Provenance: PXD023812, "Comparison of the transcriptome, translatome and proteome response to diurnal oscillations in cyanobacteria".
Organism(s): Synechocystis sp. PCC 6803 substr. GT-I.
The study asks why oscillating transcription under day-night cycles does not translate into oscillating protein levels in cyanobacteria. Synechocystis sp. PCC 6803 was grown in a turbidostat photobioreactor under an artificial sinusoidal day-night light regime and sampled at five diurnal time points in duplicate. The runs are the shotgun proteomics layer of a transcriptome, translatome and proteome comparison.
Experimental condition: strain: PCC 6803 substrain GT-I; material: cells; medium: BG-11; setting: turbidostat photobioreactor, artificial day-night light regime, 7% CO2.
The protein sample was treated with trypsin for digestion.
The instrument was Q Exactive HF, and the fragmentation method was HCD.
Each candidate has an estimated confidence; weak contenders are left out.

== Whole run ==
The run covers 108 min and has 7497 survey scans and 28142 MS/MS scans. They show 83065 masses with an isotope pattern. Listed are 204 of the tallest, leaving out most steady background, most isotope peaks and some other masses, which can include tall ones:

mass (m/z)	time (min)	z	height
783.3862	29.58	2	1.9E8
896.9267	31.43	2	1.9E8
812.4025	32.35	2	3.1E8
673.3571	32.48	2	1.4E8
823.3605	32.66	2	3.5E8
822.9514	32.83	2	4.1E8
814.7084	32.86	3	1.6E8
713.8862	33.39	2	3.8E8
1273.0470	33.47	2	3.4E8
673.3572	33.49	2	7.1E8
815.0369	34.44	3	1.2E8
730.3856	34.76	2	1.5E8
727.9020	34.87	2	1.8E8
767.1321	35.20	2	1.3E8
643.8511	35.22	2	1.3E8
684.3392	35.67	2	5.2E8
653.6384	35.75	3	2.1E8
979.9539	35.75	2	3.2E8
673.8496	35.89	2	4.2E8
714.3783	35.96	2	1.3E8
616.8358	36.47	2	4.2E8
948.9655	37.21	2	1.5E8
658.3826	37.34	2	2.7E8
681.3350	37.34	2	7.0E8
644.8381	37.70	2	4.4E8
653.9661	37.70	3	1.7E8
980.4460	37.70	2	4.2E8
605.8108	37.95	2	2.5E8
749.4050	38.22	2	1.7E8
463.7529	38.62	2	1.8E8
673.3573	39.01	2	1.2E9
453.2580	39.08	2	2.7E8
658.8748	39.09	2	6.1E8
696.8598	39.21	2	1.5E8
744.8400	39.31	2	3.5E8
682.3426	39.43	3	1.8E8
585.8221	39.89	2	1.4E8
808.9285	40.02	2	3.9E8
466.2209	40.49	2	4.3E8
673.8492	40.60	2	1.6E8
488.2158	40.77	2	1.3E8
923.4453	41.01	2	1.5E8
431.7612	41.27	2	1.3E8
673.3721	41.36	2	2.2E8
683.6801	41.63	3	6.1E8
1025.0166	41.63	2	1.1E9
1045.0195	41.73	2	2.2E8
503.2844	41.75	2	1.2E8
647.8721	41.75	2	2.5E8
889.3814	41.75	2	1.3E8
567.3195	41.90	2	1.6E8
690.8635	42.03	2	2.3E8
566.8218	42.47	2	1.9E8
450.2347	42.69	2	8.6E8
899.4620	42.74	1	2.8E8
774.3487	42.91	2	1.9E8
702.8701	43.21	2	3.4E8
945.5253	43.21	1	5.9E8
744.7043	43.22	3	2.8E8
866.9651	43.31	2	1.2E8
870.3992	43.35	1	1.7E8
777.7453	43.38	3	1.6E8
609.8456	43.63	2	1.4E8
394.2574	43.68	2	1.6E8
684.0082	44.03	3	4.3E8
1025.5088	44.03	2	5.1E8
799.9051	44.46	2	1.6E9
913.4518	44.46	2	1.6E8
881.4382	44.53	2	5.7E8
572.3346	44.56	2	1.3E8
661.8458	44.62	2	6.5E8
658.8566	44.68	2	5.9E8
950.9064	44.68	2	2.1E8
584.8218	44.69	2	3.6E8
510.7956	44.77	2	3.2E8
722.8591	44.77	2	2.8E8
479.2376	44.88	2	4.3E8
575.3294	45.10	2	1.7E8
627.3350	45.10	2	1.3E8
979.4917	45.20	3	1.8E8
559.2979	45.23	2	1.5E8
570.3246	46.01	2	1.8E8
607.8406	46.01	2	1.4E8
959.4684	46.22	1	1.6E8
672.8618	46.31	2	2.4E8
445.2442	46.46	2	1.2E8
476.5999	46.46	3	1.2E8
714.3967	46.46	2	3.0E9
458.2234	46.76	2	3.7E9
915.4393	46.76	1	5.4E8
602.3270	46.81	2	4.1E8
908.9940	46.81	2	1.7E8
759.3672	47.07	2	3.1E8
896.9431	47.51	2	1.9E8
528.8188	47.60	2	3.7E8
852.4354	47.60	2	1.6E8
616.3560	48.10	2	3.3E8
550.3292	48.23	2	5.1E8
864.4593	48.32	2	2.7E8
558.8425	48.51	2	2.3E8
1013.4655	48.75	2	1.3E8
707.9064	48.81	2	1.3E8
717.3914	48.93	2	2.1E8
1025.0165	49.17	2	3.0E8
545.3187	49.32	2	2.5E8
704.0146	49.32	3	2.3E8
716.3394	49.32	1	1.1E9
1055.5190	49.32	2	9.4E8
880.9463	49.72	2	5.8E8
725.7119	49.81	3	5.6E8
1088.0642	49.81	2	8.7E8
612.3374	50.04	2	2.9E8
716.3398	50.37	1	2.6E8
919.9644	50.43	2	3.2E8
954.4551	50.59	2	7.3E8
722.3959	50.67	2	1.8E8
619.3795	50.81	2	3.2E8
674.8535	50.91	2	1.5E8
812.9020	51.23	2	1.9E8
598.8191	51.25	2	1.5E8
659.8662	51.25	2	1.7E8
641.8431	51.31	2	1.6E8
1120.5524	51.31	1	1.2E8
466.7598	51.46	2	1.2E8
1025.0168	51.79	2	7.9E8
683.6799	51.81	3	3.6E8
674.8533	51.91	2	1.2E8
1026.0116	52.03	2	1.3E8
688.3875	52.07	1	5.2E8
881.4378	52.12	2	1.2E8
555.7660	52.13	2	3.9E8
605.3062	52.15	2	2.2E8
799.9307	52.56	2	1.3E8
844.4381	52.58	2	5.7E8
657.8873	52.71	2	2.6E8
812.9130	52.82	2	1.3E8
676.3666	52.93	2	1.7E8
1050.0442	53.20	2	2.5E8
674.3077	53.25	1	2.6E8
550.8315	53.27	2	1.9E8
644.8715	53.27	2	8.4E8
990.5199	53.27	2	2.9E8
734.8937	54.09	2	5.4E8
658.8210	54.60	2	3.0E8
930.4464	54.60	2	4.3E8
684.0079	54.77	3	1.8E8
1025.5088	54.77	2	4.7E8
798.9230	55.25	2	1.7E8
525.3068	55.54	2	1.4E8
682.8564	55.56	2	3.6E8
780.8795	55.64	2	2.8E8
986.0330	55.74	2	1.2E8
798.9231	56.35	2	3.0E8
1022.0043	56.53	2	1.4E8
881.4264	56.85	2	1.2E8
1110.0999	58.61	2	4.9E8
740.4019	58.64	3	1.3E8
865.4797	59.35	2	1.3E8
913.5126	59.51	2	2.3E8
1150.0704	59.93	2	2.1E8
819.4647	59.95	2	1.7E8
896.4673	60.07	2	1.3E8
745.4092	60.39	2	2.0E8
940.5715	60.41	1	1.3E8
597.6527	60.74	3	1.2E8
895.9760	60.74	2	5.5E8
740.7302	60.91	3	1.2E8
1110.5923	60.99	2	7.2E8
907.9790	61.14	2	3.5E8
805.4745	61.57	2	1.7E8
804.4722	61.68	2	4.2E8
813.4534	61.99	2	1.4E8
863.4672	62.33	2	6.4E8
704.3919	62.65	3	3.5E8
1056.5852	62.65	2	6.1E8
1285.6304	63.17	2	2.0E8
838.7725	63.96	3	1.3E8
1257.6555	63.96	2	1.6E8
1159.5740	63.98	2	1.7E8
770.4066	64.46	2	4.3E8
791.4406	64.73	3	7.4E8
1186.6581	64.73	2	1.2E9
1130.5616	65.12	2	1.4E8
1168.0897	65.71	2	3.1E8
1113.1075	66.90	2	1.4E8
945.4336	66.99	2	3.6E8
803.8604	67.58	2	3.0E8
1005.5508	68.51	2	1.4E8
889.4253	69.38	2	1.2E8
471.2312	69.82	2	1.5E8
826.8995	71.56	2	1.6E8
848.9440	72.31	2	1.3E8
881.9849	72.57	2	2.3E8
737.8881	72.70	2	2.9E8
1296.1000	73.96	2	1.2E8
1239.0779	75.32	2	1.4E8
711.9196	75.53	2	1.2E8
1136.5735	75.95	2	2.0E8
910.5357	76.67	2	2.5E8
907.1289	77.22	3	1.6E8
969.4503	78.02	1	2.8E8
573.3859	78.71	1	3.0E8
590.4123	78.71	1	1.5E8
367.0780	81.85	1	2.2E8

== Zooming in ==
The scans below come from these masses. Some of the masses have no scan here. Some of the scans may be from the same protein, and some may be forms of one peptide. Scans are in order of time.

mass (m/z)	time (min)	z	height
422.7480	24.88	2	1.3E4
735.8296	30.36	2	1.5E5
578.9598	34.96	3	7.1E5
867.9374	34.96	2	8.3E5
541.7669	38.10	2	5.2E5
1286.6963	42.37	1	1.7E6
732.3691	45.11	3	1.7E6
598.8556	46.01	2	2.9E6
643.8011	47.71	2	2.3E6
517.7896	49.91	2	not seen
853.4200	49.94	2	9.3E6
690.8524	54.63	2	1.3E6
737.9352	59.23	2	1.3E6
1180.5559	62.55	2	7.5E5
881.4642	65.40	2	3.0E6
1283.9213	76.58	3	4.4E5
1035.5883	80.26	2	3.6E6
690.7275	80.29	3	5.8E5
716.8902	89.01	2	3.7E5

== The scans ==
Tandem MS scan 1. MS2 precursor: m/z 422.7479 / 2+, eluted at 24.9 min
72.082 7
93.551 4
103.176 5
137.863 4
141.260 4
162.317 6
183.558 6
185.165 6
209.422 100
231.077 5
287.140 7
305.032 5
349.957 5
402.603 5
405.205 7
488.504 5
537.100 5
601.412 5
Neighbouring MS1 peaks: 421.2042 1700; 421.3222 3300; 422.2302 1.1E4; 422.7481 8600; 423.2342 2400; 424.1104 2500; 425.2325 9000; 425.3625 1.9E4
Marked peaks: y3 = 405.21 | y2-17 = 287.14 | V immonium = 72.08
Shortlist: {"GVIAVTER": "25%", "other": "75%"}
From: Glycine--tRNA ligase alpha subunit (glyQ, Q55716), if the peptide is right

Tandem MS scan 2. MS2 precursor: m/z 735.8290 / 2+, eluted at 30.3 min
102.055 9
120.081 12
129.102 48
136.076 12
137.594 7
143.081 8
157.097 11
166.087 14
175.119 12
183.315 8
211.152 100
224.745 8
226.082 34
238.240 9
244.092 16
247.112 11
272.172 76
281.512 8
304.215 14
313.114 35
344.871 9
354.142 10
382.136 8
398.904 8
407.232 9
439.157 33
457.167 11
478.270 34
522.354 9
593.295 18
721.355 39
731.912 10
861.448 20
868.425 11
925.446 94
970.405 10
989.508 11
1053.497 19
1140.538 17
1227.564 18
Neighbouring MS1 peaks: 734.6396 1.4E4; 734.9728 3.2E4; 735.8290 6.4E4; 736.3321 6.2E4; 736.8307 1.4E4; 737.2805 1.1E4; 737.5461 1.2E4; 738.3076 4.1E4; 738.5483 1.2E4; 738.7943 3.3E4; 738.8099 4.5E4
Marked peaks: y3 = 407.23 | y4 = 478.27 | y5 = 593.30 | y6 = 721.36 | y7 = 868.43 | y8 = 925.45 | y10 = 1053.50 | y11 = 1140.54 | y12 = 1227.56 | b2 = 244.09 | y1-18 = 129.10 | y8-64 = 861.45 | y10-64 = 989.51 | b2-18 = 226.08 | b3-18 = 313.11 | b5-18 = 457.17 | a1 = 102.06 | F immonium = 120.08
Shortlist: {"ENSSGAGFQDAM[Oxidation]LK": "99%"}
From: magnesium chelatase (chlH, P73020)

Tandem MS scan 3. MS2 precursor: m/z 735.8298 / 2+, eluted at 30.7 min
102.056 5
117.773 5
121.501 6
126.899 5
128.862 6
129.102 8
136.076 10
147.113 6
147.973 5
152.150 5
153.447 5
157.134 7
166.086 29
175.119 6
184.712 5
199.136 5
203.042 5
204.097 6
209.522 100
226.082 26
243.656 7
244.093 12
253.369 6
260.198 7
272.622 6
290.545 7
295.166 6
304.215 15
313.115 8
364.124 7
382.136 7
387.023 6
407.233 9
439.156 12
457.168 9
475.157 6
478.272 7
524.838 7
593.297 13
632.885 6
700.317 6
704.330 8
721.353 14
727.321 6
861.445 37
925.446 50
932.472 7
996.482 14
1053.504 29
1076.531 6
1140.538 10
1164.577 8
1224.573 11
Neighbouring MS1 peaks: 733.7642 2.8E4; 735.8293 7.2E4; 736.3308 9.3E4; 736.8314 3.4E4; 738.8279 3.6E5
The same precursor as scan 2 and at about the same time. The peaks in common include scan 2's b2, y3, y4, y5, y6, y8, y10 and y11.
Marked peaks: y1 = 147.11 | y2 = 260.20 | y3 = 407.23 | y4 = 478.27 | y5 = 593.30 | y6 = 721.35 | y8 = 925.45 | y9 = 996.48 | y10 = 1053.50 | y11 = 1140.54 | b2 = 244.09 | y1-18 = 129.10 | y6-17 = 704.33 | y8-64 = 861.45 | b2-18 = 226.08 | b3-18 = 313.12 | b5-18 = 457.17 | a1 = 102.06 | prec-17^2 = 727.32
Shortlist: {"ENSSGAGFQDAM[Oxidation]LK": "99%"}
From: magnesium chelatase (chlH, P73020)

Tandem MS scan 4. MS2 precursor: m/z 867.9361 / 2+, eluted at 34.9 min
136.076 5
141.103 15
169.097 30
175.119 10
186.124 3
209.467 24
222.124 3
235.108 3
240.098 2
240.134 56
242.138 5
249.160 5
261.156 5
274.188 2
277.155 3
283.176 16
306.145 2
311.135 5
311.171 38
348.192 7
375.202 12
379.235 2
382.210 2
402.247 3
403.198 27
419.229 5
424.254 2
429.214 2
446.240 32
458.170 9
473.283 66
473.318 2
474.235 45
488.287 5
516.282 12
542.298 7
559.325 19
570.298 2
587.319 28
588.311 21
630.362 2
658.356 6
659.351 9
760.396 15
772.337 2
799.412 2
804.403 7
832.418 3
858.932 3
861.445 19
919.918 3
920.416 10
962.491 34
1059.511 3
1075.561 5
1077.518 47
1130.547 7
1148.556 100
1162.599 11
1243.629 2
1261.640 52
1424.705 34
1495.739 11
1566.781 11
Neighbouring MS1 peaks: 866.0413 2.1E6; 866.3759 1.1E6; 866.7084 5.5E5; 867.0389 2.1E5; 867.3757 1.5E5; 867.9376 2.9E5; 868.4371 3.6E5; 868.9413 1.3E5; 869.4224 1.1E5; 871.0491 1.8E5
Marked peaks: y1 = 175.12 | y2 = 274.19 | y3 = 402.25 | y4 = 473.28 | y5 = 588.31 | y6 = 659.35 | y7 = 760.40 | y8 = 861.45 | y9 = 962.49 | y10 = 1077.52 | y11 = 1148.56 | y12 = 1261.64 | y13 = 1424.71 | y14 = 1495.74 | y15 = 1566.78 | y16^2 = 832.42 | b2 = 169.10 | b3 = 240.13 | b4 = 311.17 | b5 = 474.24 | b6 = 587.32 | b7 = 658.36 | y10-18 = 1059.51 | y11-18 = 1130.55 | y12-18 = 1243.63 | b3-18 = 222.12 | a2 = 141.10 | a4 = 283.18 | a5 = 446.24 | a6 = 559.33 | a7 = 630.36 | prec-18^2 = 858.93 | internal AY = 235.11 | internal YI-28 = 249.16 | internal YI = 277.16 | internal AAY = 306.15 | internal AYI = 348.19 | internal PAAY = 403.20 | internal AAYI = 419.23 | internal PAAYI = 516.28 | Y immonium = 136.08
Shortlist: {"APAAYIADTTTAN[Deamidated]AQVR": "99%"}
From: magnesium chelatase (chlH, P73020)

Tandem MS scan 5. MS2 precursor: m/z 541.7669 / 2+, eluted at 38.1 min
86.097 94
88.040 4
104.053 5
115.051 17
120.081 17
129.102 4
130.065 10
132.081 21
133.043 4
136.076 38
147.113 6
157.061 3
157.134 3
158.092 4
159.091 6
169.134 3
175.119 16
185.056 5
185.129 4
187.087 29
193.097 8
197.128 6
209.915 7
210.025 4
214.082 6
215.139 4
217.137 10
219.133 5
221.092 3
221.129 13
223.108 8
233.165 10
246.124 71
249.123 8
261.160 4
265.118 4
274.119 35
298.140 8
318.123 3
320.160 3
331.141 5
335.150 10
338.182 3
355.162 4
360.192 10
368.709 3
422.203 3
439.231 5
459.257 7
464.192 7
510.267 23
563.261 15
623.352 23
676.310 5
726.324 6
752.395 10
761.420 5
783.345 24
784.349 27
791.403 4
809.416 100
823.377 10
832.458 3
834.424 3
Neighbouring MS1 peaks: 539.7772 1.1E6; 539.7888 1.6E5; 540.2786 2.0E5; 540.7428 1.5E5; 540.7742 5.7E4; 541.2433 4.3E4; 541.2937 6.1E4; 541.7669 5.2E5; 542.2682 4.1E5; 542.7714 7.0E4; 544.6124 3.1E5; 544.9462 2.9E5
Marked peaks: y1 = 175.12 | y2 = 338.18 | y3 = 439.23 | y4 = 510.27 | y5 = 623.35 | y6 = 752.40 | y7 = 809.42 | b2 = 274.12 | b3 = 331.14 | y1-17 = 158.09 | y3-17 = 422.20 | y7-18 = 791.40 | a2 = 246.12 | internal IA-28 = 157.13 | internal IA = 185.13 | internal TY = 265.12 | L/I immonium = 86.10 | Y immonium = 136.08 | W immonium = 159.09
Shortlist: {"SWGEIATYR": "99%"}
From: Slr1243 protein (slr1243, P73770)

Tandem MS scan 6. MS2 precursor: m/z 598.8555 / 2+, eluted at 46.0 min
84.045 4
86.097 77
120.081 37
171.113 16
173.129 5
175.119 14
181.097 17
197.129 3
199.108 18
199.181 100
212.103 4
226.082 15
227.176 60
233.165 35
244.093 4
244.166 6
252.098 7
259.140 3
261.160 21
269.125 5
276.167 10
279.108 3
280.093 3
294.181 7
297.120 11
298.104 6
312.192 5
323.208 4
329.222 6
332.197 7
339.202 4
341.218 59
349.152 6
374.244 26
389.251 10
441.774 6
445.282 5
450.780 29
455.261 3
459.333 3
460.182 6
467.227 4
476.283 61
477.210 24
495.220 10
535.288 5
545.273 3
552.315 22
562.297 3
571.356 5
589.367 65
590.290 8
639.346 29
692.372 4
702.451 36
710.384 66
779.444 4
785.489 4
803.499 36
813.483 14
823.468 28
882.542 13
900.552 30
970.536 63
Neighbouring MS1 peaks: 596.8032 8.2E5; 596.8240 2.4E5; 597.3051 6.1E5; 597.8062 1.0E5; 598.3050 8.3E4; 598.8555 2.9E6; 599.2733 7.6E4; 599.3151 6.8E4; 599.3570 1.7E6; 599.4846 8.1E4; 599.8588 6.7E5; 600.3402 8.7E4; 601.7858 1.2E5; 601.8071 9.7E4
Marked peaks: y2 = 244.17 | y3 = 341.22 | y4 = 455.26 | y5 = 552.32 | y6 = 639.35 | y7 = 710.38 | y8 = 823.47 | y9 = 970.54 | b2 = 227.18 | b3 = 374.24 | y3-18 = 323.21 | y5-17 = 535.29 | y7-18 = 692.37 | a2 = 199.18 | internal PN = 212.10 | internal IF-28 = 233.17 | internal IF = 261.16 | internal FLA = 332.20 | internal IFLA = 445.28 | L/I immonium = 86.10 | F immonium = 120.08
Shortlist: {"LIFLASPNPPK": "99%"}
From: Histidinol-phosphate aminotransferase (hisC, P73807)

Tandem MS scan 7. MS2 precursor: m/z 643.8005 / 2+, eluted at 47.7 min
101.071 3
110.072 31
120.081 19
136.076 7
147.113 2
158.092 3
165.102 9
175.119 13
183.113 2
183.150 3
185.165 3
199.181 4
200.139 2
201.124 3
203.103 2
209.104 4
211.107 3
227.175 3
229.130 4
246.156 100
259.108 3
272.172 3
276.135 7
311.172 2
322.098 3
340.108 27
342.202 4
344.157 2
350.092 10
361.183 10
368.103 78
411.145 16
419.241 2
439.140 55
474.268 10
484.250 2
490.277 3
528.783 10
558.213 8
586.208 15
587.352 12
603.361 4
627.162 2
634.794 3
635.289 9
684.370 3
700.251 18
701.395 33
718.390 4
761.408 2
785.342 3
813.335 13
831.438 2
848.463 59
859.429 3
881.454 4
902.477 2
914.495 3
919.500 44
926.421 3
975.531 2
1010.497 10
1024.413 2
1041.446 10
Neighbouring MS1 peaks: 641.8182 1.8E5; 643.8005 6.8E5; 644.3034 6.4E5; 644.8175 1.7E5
Marked peaks: y1 = 175.12 | y2 = 246.16 | y3 = 361.18 | y4 = 474.27 | y5 = 587.35 | y6 = 701.40 | y7 = 848.46 | y8 = 919.50 | y9^2 = 528.78 | b3 = 368.10 | b4 = 439.14 | b5 = 586.21 | b6 = 700.25 | b7 = 813.34 | b8 = 926.42 | b9 = 1041.45 | y1-17 = 158.09 | y2-17 = 229.13 | y3-17 = 344.16 | y6-17 = 684.37 | y7-17 = 831.44 | y8-17 = 902.48 | b3-18 = 350.09 | b9-17 = 1024.41 | a3 = 340.11 | a4 = 411.15 | a5 = 558.21 | a7 = 785.34 | prec-18^2 = 634.79 | prec-17^2 = 635.29 | internal LL-28 = 199.18 | internal HA = 209.10 | internal LL = 227.18 | internal LLD = 342.20 | H immonium = 110.07 | F immonium = 120.08
Shortlist: {"C[Pyro-carbamidomethyl]SHAFNLLDAR": "75%", "other": "25%"}
From: Glycine--tRNA ligase alpha subunit (glyQ, Q55716), if the peptide is right

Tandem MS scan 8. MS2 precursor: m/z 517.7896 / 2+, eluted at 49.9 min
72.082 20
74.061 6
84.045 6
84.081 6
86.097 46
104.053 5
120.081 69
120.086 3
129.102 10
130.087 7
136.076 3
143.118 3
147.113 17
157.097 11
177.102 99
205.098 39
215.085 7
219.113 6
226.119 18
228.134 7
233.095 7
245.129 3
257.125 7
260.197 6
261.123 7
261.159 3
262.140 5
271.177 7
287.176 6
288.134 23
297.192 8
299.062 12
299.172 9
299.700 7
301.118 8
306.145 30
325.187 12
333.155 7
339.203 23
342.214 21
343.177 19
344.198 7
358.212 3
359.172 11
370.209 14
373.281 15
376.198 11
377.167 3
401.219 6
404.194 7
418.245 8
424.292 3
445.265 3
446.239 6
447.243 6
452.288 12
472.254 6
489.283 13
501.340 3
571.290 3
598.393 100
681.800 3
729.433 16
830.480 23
Marked peaks: y1 = 147.11 | y2 = 260.20 | y3 = 373.28 | y4 = 501.34 | y5 = 598.39 | y5^2 = 299.70 | y6 = 729.43 | y7 = 830.48 | y8^2 = 489.28 | b2 = 205.10 | b3 = 306.15 | y1-18 = 129.10 | y1-17 = 130.09 | b3-18 = 288.13 | a2 = 177.10 | internal TM-18 = 215.09 | internal PQ = 226.12 | internal TM = 233.10 | internal PQL = 339.20 | internal PQLL = 452.29 | T immonium = 74.06 | Q-17 immonium = 84.05 | K-17 immonium = 84.08 | L/I immonium = 86.10 | M immonium = 104.05 | F immonium = 120.08
Shortlist: {"GFTMPQLLK": "99%"}
From: Sll1693 protein (sll1693, P73705)

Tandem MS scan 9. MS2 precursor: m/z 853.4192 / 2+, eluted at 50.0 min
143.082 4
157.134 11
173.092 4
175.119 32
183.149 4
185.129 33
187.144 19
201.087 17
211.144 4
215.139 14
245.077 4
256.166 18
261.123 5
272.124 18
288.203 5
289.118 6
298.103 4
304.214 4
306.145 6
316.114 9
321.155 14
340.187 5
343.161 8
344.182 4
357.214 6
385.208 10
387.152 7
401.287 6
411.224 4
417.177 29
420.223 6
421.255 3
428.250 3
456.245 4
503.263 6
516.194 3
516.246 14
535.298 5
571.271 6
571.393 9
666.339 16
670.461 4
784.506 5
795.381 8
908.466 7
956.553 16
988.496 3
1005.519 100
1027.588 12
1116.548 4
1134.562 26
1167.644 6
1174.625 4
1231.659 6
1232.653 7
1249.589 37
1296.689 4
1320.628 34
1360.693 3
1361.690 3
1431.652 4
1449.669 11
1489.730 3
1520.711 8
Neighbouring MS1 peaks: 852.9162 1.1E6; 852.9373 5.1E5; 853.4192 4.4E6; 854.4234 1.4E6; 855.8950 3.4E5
Marked peaks: y1 = 175.12 | y3 = 421.26 | y4 = 535.30 | y5 = 666.34 | y6 = 795.38 | y7 = 908.47 | y8 = 1005.52 | y8^2 = 503.26 | y9 = 1134.56 | y10 = 1249.59 | y11 = 1320.63 | y12 = 1449.67 | y13 = 1520.71 | b2 = 185.13 | b3 = 256.17 | b4 = 385.21 | b5 = 456.25 | b6 = 571.27 | b13 = 1431.65 | y8-17 = 988.50 | y9-18 = 1116.55 | a2 = 157.13 | a4 = 357.21 | a5 = 428.25 | internal AA = 143.08 | internal AE-28 = 173.09 | internal PL-28 = 183.15 | internal AE = 201.09 | internal PL = 211.14 | internal DE = 245.08 | internal AAE = 272.12 | internal EAD-18 = 298.10 | internal EAD = 316.11 | internal EPL = 340.19 | internal AAEA = 343.16 | internal AEAD = 387.15
Shortlist: {"LAAEADEPLEMNFVR as its M+1 isotope": "99%"}
From: magnesium chelatase (chlH, P73020)

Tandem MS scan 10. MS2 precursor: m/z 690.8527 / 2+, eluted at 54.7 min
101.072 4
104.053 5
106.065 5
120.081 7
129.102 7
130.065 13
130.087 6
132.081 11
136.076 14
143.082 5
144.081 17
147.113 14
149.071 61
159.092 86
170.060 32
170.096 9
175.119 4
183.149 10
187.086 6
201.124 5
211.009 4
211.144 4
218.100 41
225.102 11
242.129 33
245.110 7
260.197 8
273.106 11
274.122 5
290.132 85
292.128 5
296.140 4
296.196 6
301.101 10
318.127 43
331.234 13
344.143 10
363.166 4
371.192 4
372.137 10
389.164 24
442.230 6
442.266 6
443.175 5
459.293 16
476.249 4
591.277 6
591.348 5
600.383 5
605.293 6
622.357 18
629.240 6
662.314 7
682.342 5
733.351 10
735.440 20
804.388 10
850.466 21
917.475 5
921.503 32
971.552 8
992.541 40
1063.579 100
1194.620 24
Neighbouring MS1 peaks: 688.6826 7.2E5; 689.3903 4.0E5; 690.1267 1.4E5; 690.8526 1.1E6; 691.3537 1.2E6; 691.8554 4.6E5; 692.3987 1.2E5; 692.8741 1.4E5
Marked peaks: y1 = 147.11 | y2 = 260.20 | y3 = 331.23 | y4 = 459.29 | y5 = 622.36 | y6 = 735.44 | y7 = 850.47 | y8 = 921.50 | y9 = 992.54 | y10 = 1063.58 | y11 = 1194.62 | b2 = 318.13 | b3 = 389.16 | y1-18 = 129.10 | y1-17 = 130.09 | y4-17 = 442.27 | a2 = 290.13 | prec-17^2 = 682.34 | internal AA = 143.08 | internal MAA = 274.12 | internal YQ = 292.13 | internal YQA = 363.17 | internal AADL = 371.19 | internal LYQA = 476.25 | Q immonium = 101.07 | M immonium = 104.05 | Y immonium = 136.08 | W immonium = 159.09
Shortlist: {"WMAAADLYQALK": "99%"}
From: Histidinol-phosphate aminotransferase (hisC, P73807)

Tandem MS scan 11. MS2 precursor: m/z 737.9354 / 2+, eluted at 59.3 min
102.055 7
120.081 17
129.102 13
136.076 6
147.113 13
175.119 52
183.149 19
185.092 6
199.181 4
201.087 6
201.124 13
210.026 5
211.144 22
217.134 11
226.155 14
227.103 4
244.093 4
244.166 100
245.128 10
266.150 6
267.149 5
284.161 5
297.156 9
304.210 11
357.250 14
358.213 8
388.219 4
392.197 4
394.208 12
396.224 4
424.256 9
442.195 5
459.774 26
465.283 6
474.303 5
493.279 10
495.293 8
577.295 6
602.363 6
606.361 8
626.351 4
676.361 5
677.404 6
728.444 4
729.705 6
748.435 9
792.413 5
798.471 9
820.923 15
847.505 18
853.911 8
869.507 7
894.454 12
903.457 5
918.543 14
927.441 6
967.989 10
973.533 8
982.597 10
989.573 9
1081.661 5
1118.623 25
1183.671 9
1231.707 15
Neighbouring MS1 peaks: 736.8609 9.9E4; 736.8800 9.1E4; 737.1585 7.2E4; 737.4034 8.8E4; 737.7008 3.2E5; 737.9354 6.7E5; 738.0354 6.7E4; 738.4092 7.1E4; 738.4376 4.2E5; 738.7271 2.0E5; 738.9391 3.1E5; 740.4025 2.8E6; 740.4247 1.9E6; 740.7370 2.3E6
Marked peaks: y1 = 147.11 | y2 = 244.17 | y3 = 357.25 | y8 = 798.47 | y9 = 869.51 | y10 = 982.60 | y11 = 1081.66 | b3 = 266.15 | b4 = 394.21 | b5 = 493.28 | b6 = 606.36 | b7 = 677.40 | b8 = 748.44 | b9 = 847.51 | b10 = 918.54 | b11 = 989.57 | b12 = 1118.62 | b13 = 1231.71 | y1-18 = 129.10 | y2-18 = 226.16 | a5 = 465.28 | internal LP-28 = 183.15 | internal AE = 201.09 | internal LP = 211.14 | internal PAQ = 297.16 | internal PAQV = 396.22 | E immonium = 102.06
Shortlist: {"PPAQVLAAVAAELPK": "99%"}
From: Histidinol-phosphate aminotransferase (hisC, P73807)

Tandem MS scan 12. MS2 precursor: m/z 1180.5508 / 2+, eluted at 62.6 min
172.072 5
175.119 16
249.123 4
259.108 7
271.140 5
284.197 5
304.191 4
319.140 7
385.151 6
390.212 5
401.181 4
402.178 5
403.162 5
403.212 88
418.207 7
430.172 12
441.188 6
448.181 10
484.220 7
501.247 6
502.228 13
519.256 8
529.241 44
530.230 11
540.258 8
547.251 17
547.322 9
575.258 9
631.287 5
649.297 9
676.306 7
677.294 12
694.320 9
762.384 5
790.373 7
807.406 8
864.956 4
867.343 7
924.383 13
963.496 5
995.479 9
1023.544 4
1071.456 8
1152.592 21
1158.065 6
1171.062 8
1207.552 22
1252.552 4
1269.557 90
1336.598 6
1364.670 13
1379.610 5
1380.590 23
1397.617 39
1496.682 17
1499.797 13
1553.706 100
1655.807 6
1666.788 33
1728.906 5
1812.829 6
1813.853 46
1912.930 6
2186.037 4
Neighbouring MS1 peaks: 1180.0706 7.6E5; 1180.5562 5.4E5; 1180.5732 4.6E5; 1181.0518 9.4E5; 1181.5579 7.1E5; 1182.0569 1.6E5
Marked peaks: y1 = 175.12 | y3 = 403.21 | y5 = 575.26 | y8 = 924.38 | y9 = 1071.46 | y11 = 1269.56 | y12 = 1397.62 | y13 = 1496.68 | y14 = 1553.71 | y15 = 1666.79 | y16 = 1813.85 | y17 = 1912.93 | b4 = 448.18 | b5 = 547.25 | b6 = 694.32 | b7 = 807.41 | b9 = 963.50 | y12-18 = 1379.61 | y12-17 = 1380.59 | b2-18 = 259.11 | b4-18 = 430.17 | b5-18 = 529.24 | b5-17 = 530.23 | b6-18 = 676.31 | b6-17 = 677.29 | b7-17 = 790.37 | a2 = 249.12 | a5 = 519.26 | internal GN = 172.07 | internal GNV = 271.14 | internal FGN = 319.14 | internal FGNV = 418.21
Shortlist: {"EFGNVFIGVQPTFGYEGDPMR": "99%"}
From: magnesium chelatase (chlH, P73020)

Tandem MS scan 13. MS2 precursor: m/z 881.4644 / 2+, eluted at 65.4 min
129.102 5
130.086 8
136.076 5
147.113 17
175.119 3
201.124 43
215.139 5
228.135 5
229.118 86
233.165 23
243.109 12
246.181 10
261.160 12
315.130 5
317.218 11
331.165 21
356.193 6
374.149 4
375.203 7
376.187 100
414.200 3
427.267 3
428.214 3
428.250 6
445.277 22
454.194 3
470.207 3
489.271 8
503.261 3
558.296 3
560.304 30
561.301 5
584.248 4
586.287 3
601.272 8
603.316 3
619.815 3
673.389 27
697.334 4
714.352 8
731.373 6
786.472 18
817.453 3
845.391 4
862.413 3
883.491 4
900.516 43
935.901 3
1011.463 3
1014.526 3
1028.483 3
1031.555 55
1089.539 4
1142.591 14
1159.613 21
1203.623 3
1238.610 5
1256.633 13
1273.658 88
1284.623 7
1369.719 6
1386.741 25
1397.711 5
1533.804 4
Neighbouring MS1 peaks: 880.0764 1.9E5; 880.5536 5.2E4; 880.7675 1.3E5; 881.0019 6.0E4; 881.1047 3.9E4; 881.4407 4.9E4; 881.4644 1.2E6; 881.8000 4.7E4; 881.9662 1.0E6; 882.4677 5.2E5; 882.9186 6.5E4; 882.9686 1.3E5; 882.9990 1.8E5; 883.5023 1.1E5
Marked peaks: y1 = 147.11 | y2 = 246.18 | y3 = 317.22 | y4 = 445.28 | y5 = 560.30 | y6 = 673.39 | y7 = 786.47 | y8 = 900.52 | y9 = 1031.56 | y10 = 1159.61 | y11 = 1273.66 | y12 = 1386.74 | y13 = 1533.80 | b2 = 229.12 | b3 = 376.19 | b4 = 489.27 | b5 = 603.32 | b6 = 731.37 | b7 = 862.41 | b9 = 1089.54 | y1-18 = 129.10 | y1-17 = 130.09 | y4-18 = 427.27 | y4-17 = 428.25 | y8-17 = 883.49 | y9-17 = 1014.53 | y10-17 = 1142.59 | y11-17 = 1256.63 | y12-17 = 1369.72 | b5-17 = 586.29 | b6-17 = 714.35 | b7-17 = 845.39 | a2 = 201.12 | internal IN = 228.14 | internal LF-28 = 233.17 | internal NQ = 243.11 | internal LF = 261.16 | internal DQA = 315.13 | internal INQ = 356.19 | internal NQM = 374.15 | internal FIN = 375.20 | internal DQAV = 414.20 | internal LDQA = 428.21 | internal FINQ = 503.26
Shortlist: {"DLFINQMNLLDQAVK": "99%"}
From: magnesium chelatase (chlH, P73020)

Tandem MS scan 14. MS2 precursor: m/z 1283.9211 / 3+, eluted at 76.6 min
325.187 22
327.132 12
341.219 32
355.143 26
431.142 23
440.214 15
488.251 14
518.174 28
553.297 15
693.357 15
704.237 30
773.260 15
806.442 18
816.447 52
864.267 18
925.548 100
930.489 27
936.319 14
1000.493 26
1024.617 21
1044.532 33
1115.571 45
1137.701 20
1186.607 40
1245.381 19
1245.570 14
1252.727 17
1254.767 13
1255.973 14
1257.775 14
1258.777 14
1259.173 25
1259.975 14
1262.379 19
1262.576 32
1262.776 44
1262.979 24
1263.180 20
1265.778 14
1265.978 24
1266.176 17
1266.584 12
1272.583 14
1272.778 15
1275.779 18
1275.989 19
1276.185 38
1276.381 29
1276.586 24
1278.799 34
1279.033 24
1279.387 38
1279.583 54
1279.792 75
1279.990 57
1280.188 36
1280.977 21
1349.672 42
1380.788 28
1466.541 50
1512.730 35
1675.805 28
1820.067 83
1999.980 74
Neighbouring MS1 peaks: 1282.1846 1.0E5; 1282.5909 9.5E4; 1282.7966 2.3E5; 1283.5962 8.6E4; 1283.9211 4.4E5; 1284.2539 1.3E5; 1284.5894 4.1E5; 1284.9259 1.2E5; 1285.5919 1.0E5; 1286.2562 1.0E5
Marked peaks: y8 = 816.45 | y9 = 930.49 | y10 = 1044.53 | y11 = 1115.57 | y12 = 1186.61 | y13 = 1349.67 | y14 = 1512.73 | y15 = 1675.81 | y18 = 1999.98 | y18^2 = 1000.49 | b4 = 431.14 | b5 = 518.17 | b7 = 704.24 | b8 = 864.27 | b13 = 1466.54 | internal IPN = 325.19 | internal PDN = 327.13 | internal NLI = 341.22 | internal PDNL = 440.21 | internal PNLY = 488.25 | internal PDNLI = 553.30
Shortlist: {"[Gln->pyro-Glu]-QMGMSGEC[Carbamidomethyl]YPDNLIGTIPNLYYYAANNPSEATIAK": "90%"}
From: magnesium chelatase (chlH, P73020)

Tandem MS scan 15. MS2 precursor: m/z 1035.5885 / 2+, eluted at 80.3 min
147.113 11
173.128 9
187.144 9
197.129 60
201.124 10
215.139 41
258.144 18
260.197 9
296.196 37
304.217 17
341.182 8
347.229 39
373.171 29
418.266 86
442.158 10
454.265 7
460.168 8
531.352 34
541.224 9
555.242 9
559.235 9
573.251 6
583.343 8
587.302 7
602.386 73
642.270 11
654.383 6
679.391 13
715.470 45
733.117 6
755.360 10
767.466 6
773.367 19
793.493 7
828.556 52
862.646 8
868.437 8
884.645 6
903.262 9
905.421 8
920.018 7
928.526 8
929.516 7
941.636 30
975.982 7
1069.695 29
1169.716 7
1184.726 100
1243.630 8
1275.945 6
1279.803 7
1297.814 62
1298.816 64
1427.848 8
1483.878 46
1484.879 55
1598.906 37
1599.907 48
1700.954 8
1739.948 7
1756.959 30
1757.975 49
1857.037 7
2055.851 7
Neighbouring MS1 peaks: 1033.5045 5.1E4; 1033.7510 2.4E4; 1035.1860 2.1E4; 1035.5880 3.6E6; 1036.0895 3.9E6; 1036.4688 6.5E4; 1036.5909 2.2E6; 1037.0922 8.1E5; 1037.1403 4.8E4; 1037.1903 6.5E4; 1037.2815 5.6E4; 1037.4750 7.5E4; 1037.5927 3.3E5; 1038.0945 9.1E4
Marked peaks: y1 = 147.11 | y2 = 260.20 | y3 = 347.23 | y4 = 418.27 | y5 = 531.35 | y6 = 602.39 | y7 = 715.47 | y8 = 828.56 | y9 = 941.64 | y10 = 1069.70 | y11 = 1184.73 | y12 = 1297.81 | y14 = 1483.88 | y15 = 1598.91 | y17 = 1756.96 | y18^2 = 928.53 | b2 = 215.14 | b6 = 587.30 | b8 = 773.37 | y12-18 = 1279.80 | y17-17 = 1739.95 | y18-17^2 = 920.02 | b2-18 = 197.13 | b3-18 = 296.20 | b5-18 = 454.27 | b8-18 = 755.36 | b9-18 = 868.44 | a2 = 187.14 | internal TV-28 = 173.13 | internal TV = 201.12 | internal TVG = 258.14 | internal VGTD = 373.17 | y12 M+1 = 1298.82 | y14 M+1 = 1484.88 | y15 M+1 = 1599.91 | y17 M+1 = 1757.98
Shortlist: {"ITVGTDGEIDQLLLAIASLK": "99%"}
From: Histidinol-phosphate aminotransferase (hisC, P73807)

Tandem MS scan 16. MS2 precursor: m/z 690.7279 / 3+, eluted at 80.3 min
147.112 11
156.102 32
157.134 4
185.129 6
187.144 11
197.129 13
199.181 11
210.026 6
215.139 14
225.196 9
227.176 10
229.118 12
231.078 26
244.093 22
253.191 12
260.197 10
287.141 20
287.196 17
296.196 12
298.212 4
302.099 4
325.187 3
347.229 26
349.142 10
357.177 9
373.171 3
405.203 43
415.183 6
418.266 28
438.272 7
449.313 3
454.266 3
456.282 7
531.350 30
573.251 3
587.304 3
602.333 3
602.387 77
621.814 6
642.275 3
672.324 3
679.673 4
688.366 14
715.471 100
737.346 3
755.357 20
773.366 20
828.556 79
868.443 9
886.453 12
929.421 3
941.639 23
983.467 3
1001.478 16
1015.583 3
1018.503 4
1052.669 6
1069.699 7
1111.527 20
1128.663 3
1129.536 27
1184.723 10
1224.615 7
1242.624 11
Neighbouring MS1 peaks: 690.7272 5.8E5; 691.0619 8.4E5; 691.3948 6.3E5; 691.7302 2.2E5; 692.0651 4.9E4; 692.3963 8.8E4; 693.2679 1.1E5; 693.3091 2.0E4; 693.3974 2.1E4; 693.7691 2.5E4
Same neutral mass as scan 15, in a different charge state and at about the same time. The peaks in common include scan 15's y4, y5, y6, y7, y8, y9, y10 and y11.
Marked peaks: y1 = 147.11 | y2 = 260.20 | y3 = 347.23 | y4 = 418.27 | y5 = 531.35 | y6 = 602.39 | y7 = 715.47 | y8 = 828.56 | y9 = 941.64 | y10 = 1069.70 | y11 = 1184.72 | b2 = 215.14 | b6 = 587.30 | b8 = 773.37 | b9 = 886.45 | b10 = 1001.48 | b11 = 1129.54 | b12 = 1242.62 | y10-17 = 1052.67 | b2-18 = 197.13 | b3-18 = 296.20 | b5-18 = 454.27 | b8-18 = 755.36 | b9-18 = 868.44 | b10-18 = 983.47 | b11-18 = 1111.53 | b12-18 = 1224.62 | a2 = 187.14 | internal LA-28 = 157.13 | internal LA = 185.13 | internal LL-28 = 199.18 | internal LL = 227.18 | internal ID = 229.12 | internal DQ = 244.09 | internal LLA = 298.21 | internal DGE = 302.10 | internal IDQ = 357.18 | internal VGTD = 373.17 | internal DGEI = 415.18
Shortlist: {"ITVGTDGEIDQLLLAIASLK": "99%"}
From: Histidinol-phosphate aminotransferase (hisC, P73807)

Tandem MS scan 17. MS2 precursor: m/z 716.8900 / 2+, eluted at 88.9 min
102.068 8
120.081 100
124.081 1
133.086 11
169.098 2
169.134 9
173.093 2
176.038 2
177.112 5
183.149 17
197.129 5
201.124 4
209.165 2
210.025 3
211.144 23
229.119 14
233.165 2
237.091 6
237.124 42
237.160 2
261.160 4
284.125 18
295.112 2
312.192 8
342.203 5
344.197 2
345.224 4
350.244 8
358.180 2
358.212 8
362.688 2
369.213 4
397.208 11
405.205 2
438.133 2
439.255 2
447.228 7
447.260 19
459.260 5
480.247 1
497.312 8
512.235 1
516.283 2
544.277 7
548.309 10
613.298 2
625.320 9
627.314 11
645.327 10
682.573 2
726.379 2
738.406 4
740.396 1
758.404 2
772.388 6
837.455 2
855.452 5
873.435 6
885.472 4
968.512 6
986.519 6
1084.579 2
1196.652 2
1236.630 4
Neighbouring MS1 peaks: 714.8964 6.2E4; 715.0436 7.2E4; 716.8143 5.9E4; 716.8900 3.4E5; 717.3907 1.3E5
Marked peaks: y2 = 237.12 | y4 = 447.26 | y5 = 548.31 | b2 = 229.12 | b3 = 342.20 | b4 = 439.26 | b6 = 625.32 | b7 = 738.41 | b8 = 885.47 | b9 = 986.52 | b11 = 1196.65 | b9-18 = 968.51 | a2 = 201.12 | internal PA = 169.10 | internal IP-28 = 183.15 | internal IP = 211.14 | internal LF-28 = 233.17 | internal LF = 261.16 | internal PAD = 284.13 | internal TPL = 312.19 | internal PLF = 358.21 | internal DIPA = 397.21 | internal ADLF = 447.23 | internal LFTP = 459.26 | internal PADLF = 544.28 | internal PADLFT = 645.33 | F immonium = 120.08
Shortlist: {"LDIPADLFTPLFA": "99%"}
From: Citrate synthase (gltA, Q59977)

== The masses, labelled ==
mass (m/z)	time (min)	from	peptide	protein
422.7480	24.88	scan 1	GVIAVTER (only a guess)	glyQ, if the peptide is right
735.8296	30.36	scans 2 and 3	ENSSGAGFQDAM[Oxidation]LK	chlH
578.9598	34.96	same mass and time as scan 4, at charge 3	APAAYIADTTTAN[Deamidated]AQVR	chlH
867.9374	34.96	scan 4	APAAYIADTTTAN[Deamidated]AQVR	chlH
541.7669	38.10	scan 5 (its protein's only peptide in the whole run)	SWGEIATYR	Slr1243 protein (P73770) (rests on one peptide)
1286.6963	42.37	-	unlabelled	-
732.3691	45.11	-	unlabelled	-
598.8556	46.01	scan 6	LIFLASPNPPK	hisC
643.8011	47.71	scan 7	C[Pyro-carbamidomethyl]SHAFNLLDAR (uncertain)	glyQ, if the peptide is right
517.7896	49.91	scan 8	GFTMPQLLK	Sll1693 protein (P73705)
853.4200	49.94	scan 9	LAAEADEPLEMNFVR as its M+1 isotope	chlH
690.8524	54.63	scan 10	WMAAADLYQALK	hisC
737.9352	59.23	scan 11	PPAQVLAAVAAELPK	hisC
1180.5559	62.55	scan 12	EFGNVFIGVQPTFGYEGDPMR	chlH
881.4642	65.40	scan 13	DLFINQMNLLDQAVK	chlH
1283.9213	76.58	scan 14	[Gln->pyro-Glu]-QMGMSGEC[Carbamidomethyl]YPDNLIGTIPNLYYYAANNPSEATIAK	chlH
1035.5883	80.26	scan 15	ITVGTDGEIDQLLLAIASLK	hisC
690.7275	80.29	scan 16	ITVGTDGEIDQLLLAIASLK	hisC
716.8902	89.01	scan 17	LDIPADLFTPLFA	gltA

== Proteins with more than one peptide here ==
- Scans 2, 3, 4, 9, 12, 13 and 14: 6 peptides of magnesium chelatase (chlH, P73020). These scans cover residues 150-163, 566-586, 631-665, 1044-1073 and 1193-1209 of its 1331 residues.
- Scans 6, 10, 11, 15 and 16: 4 peptides of Histidinol-phosphate aminotransferase (hisC, P73807). These scans cover residues 37-51, 145-155, 295-306 and 326-345 of its 349 residues.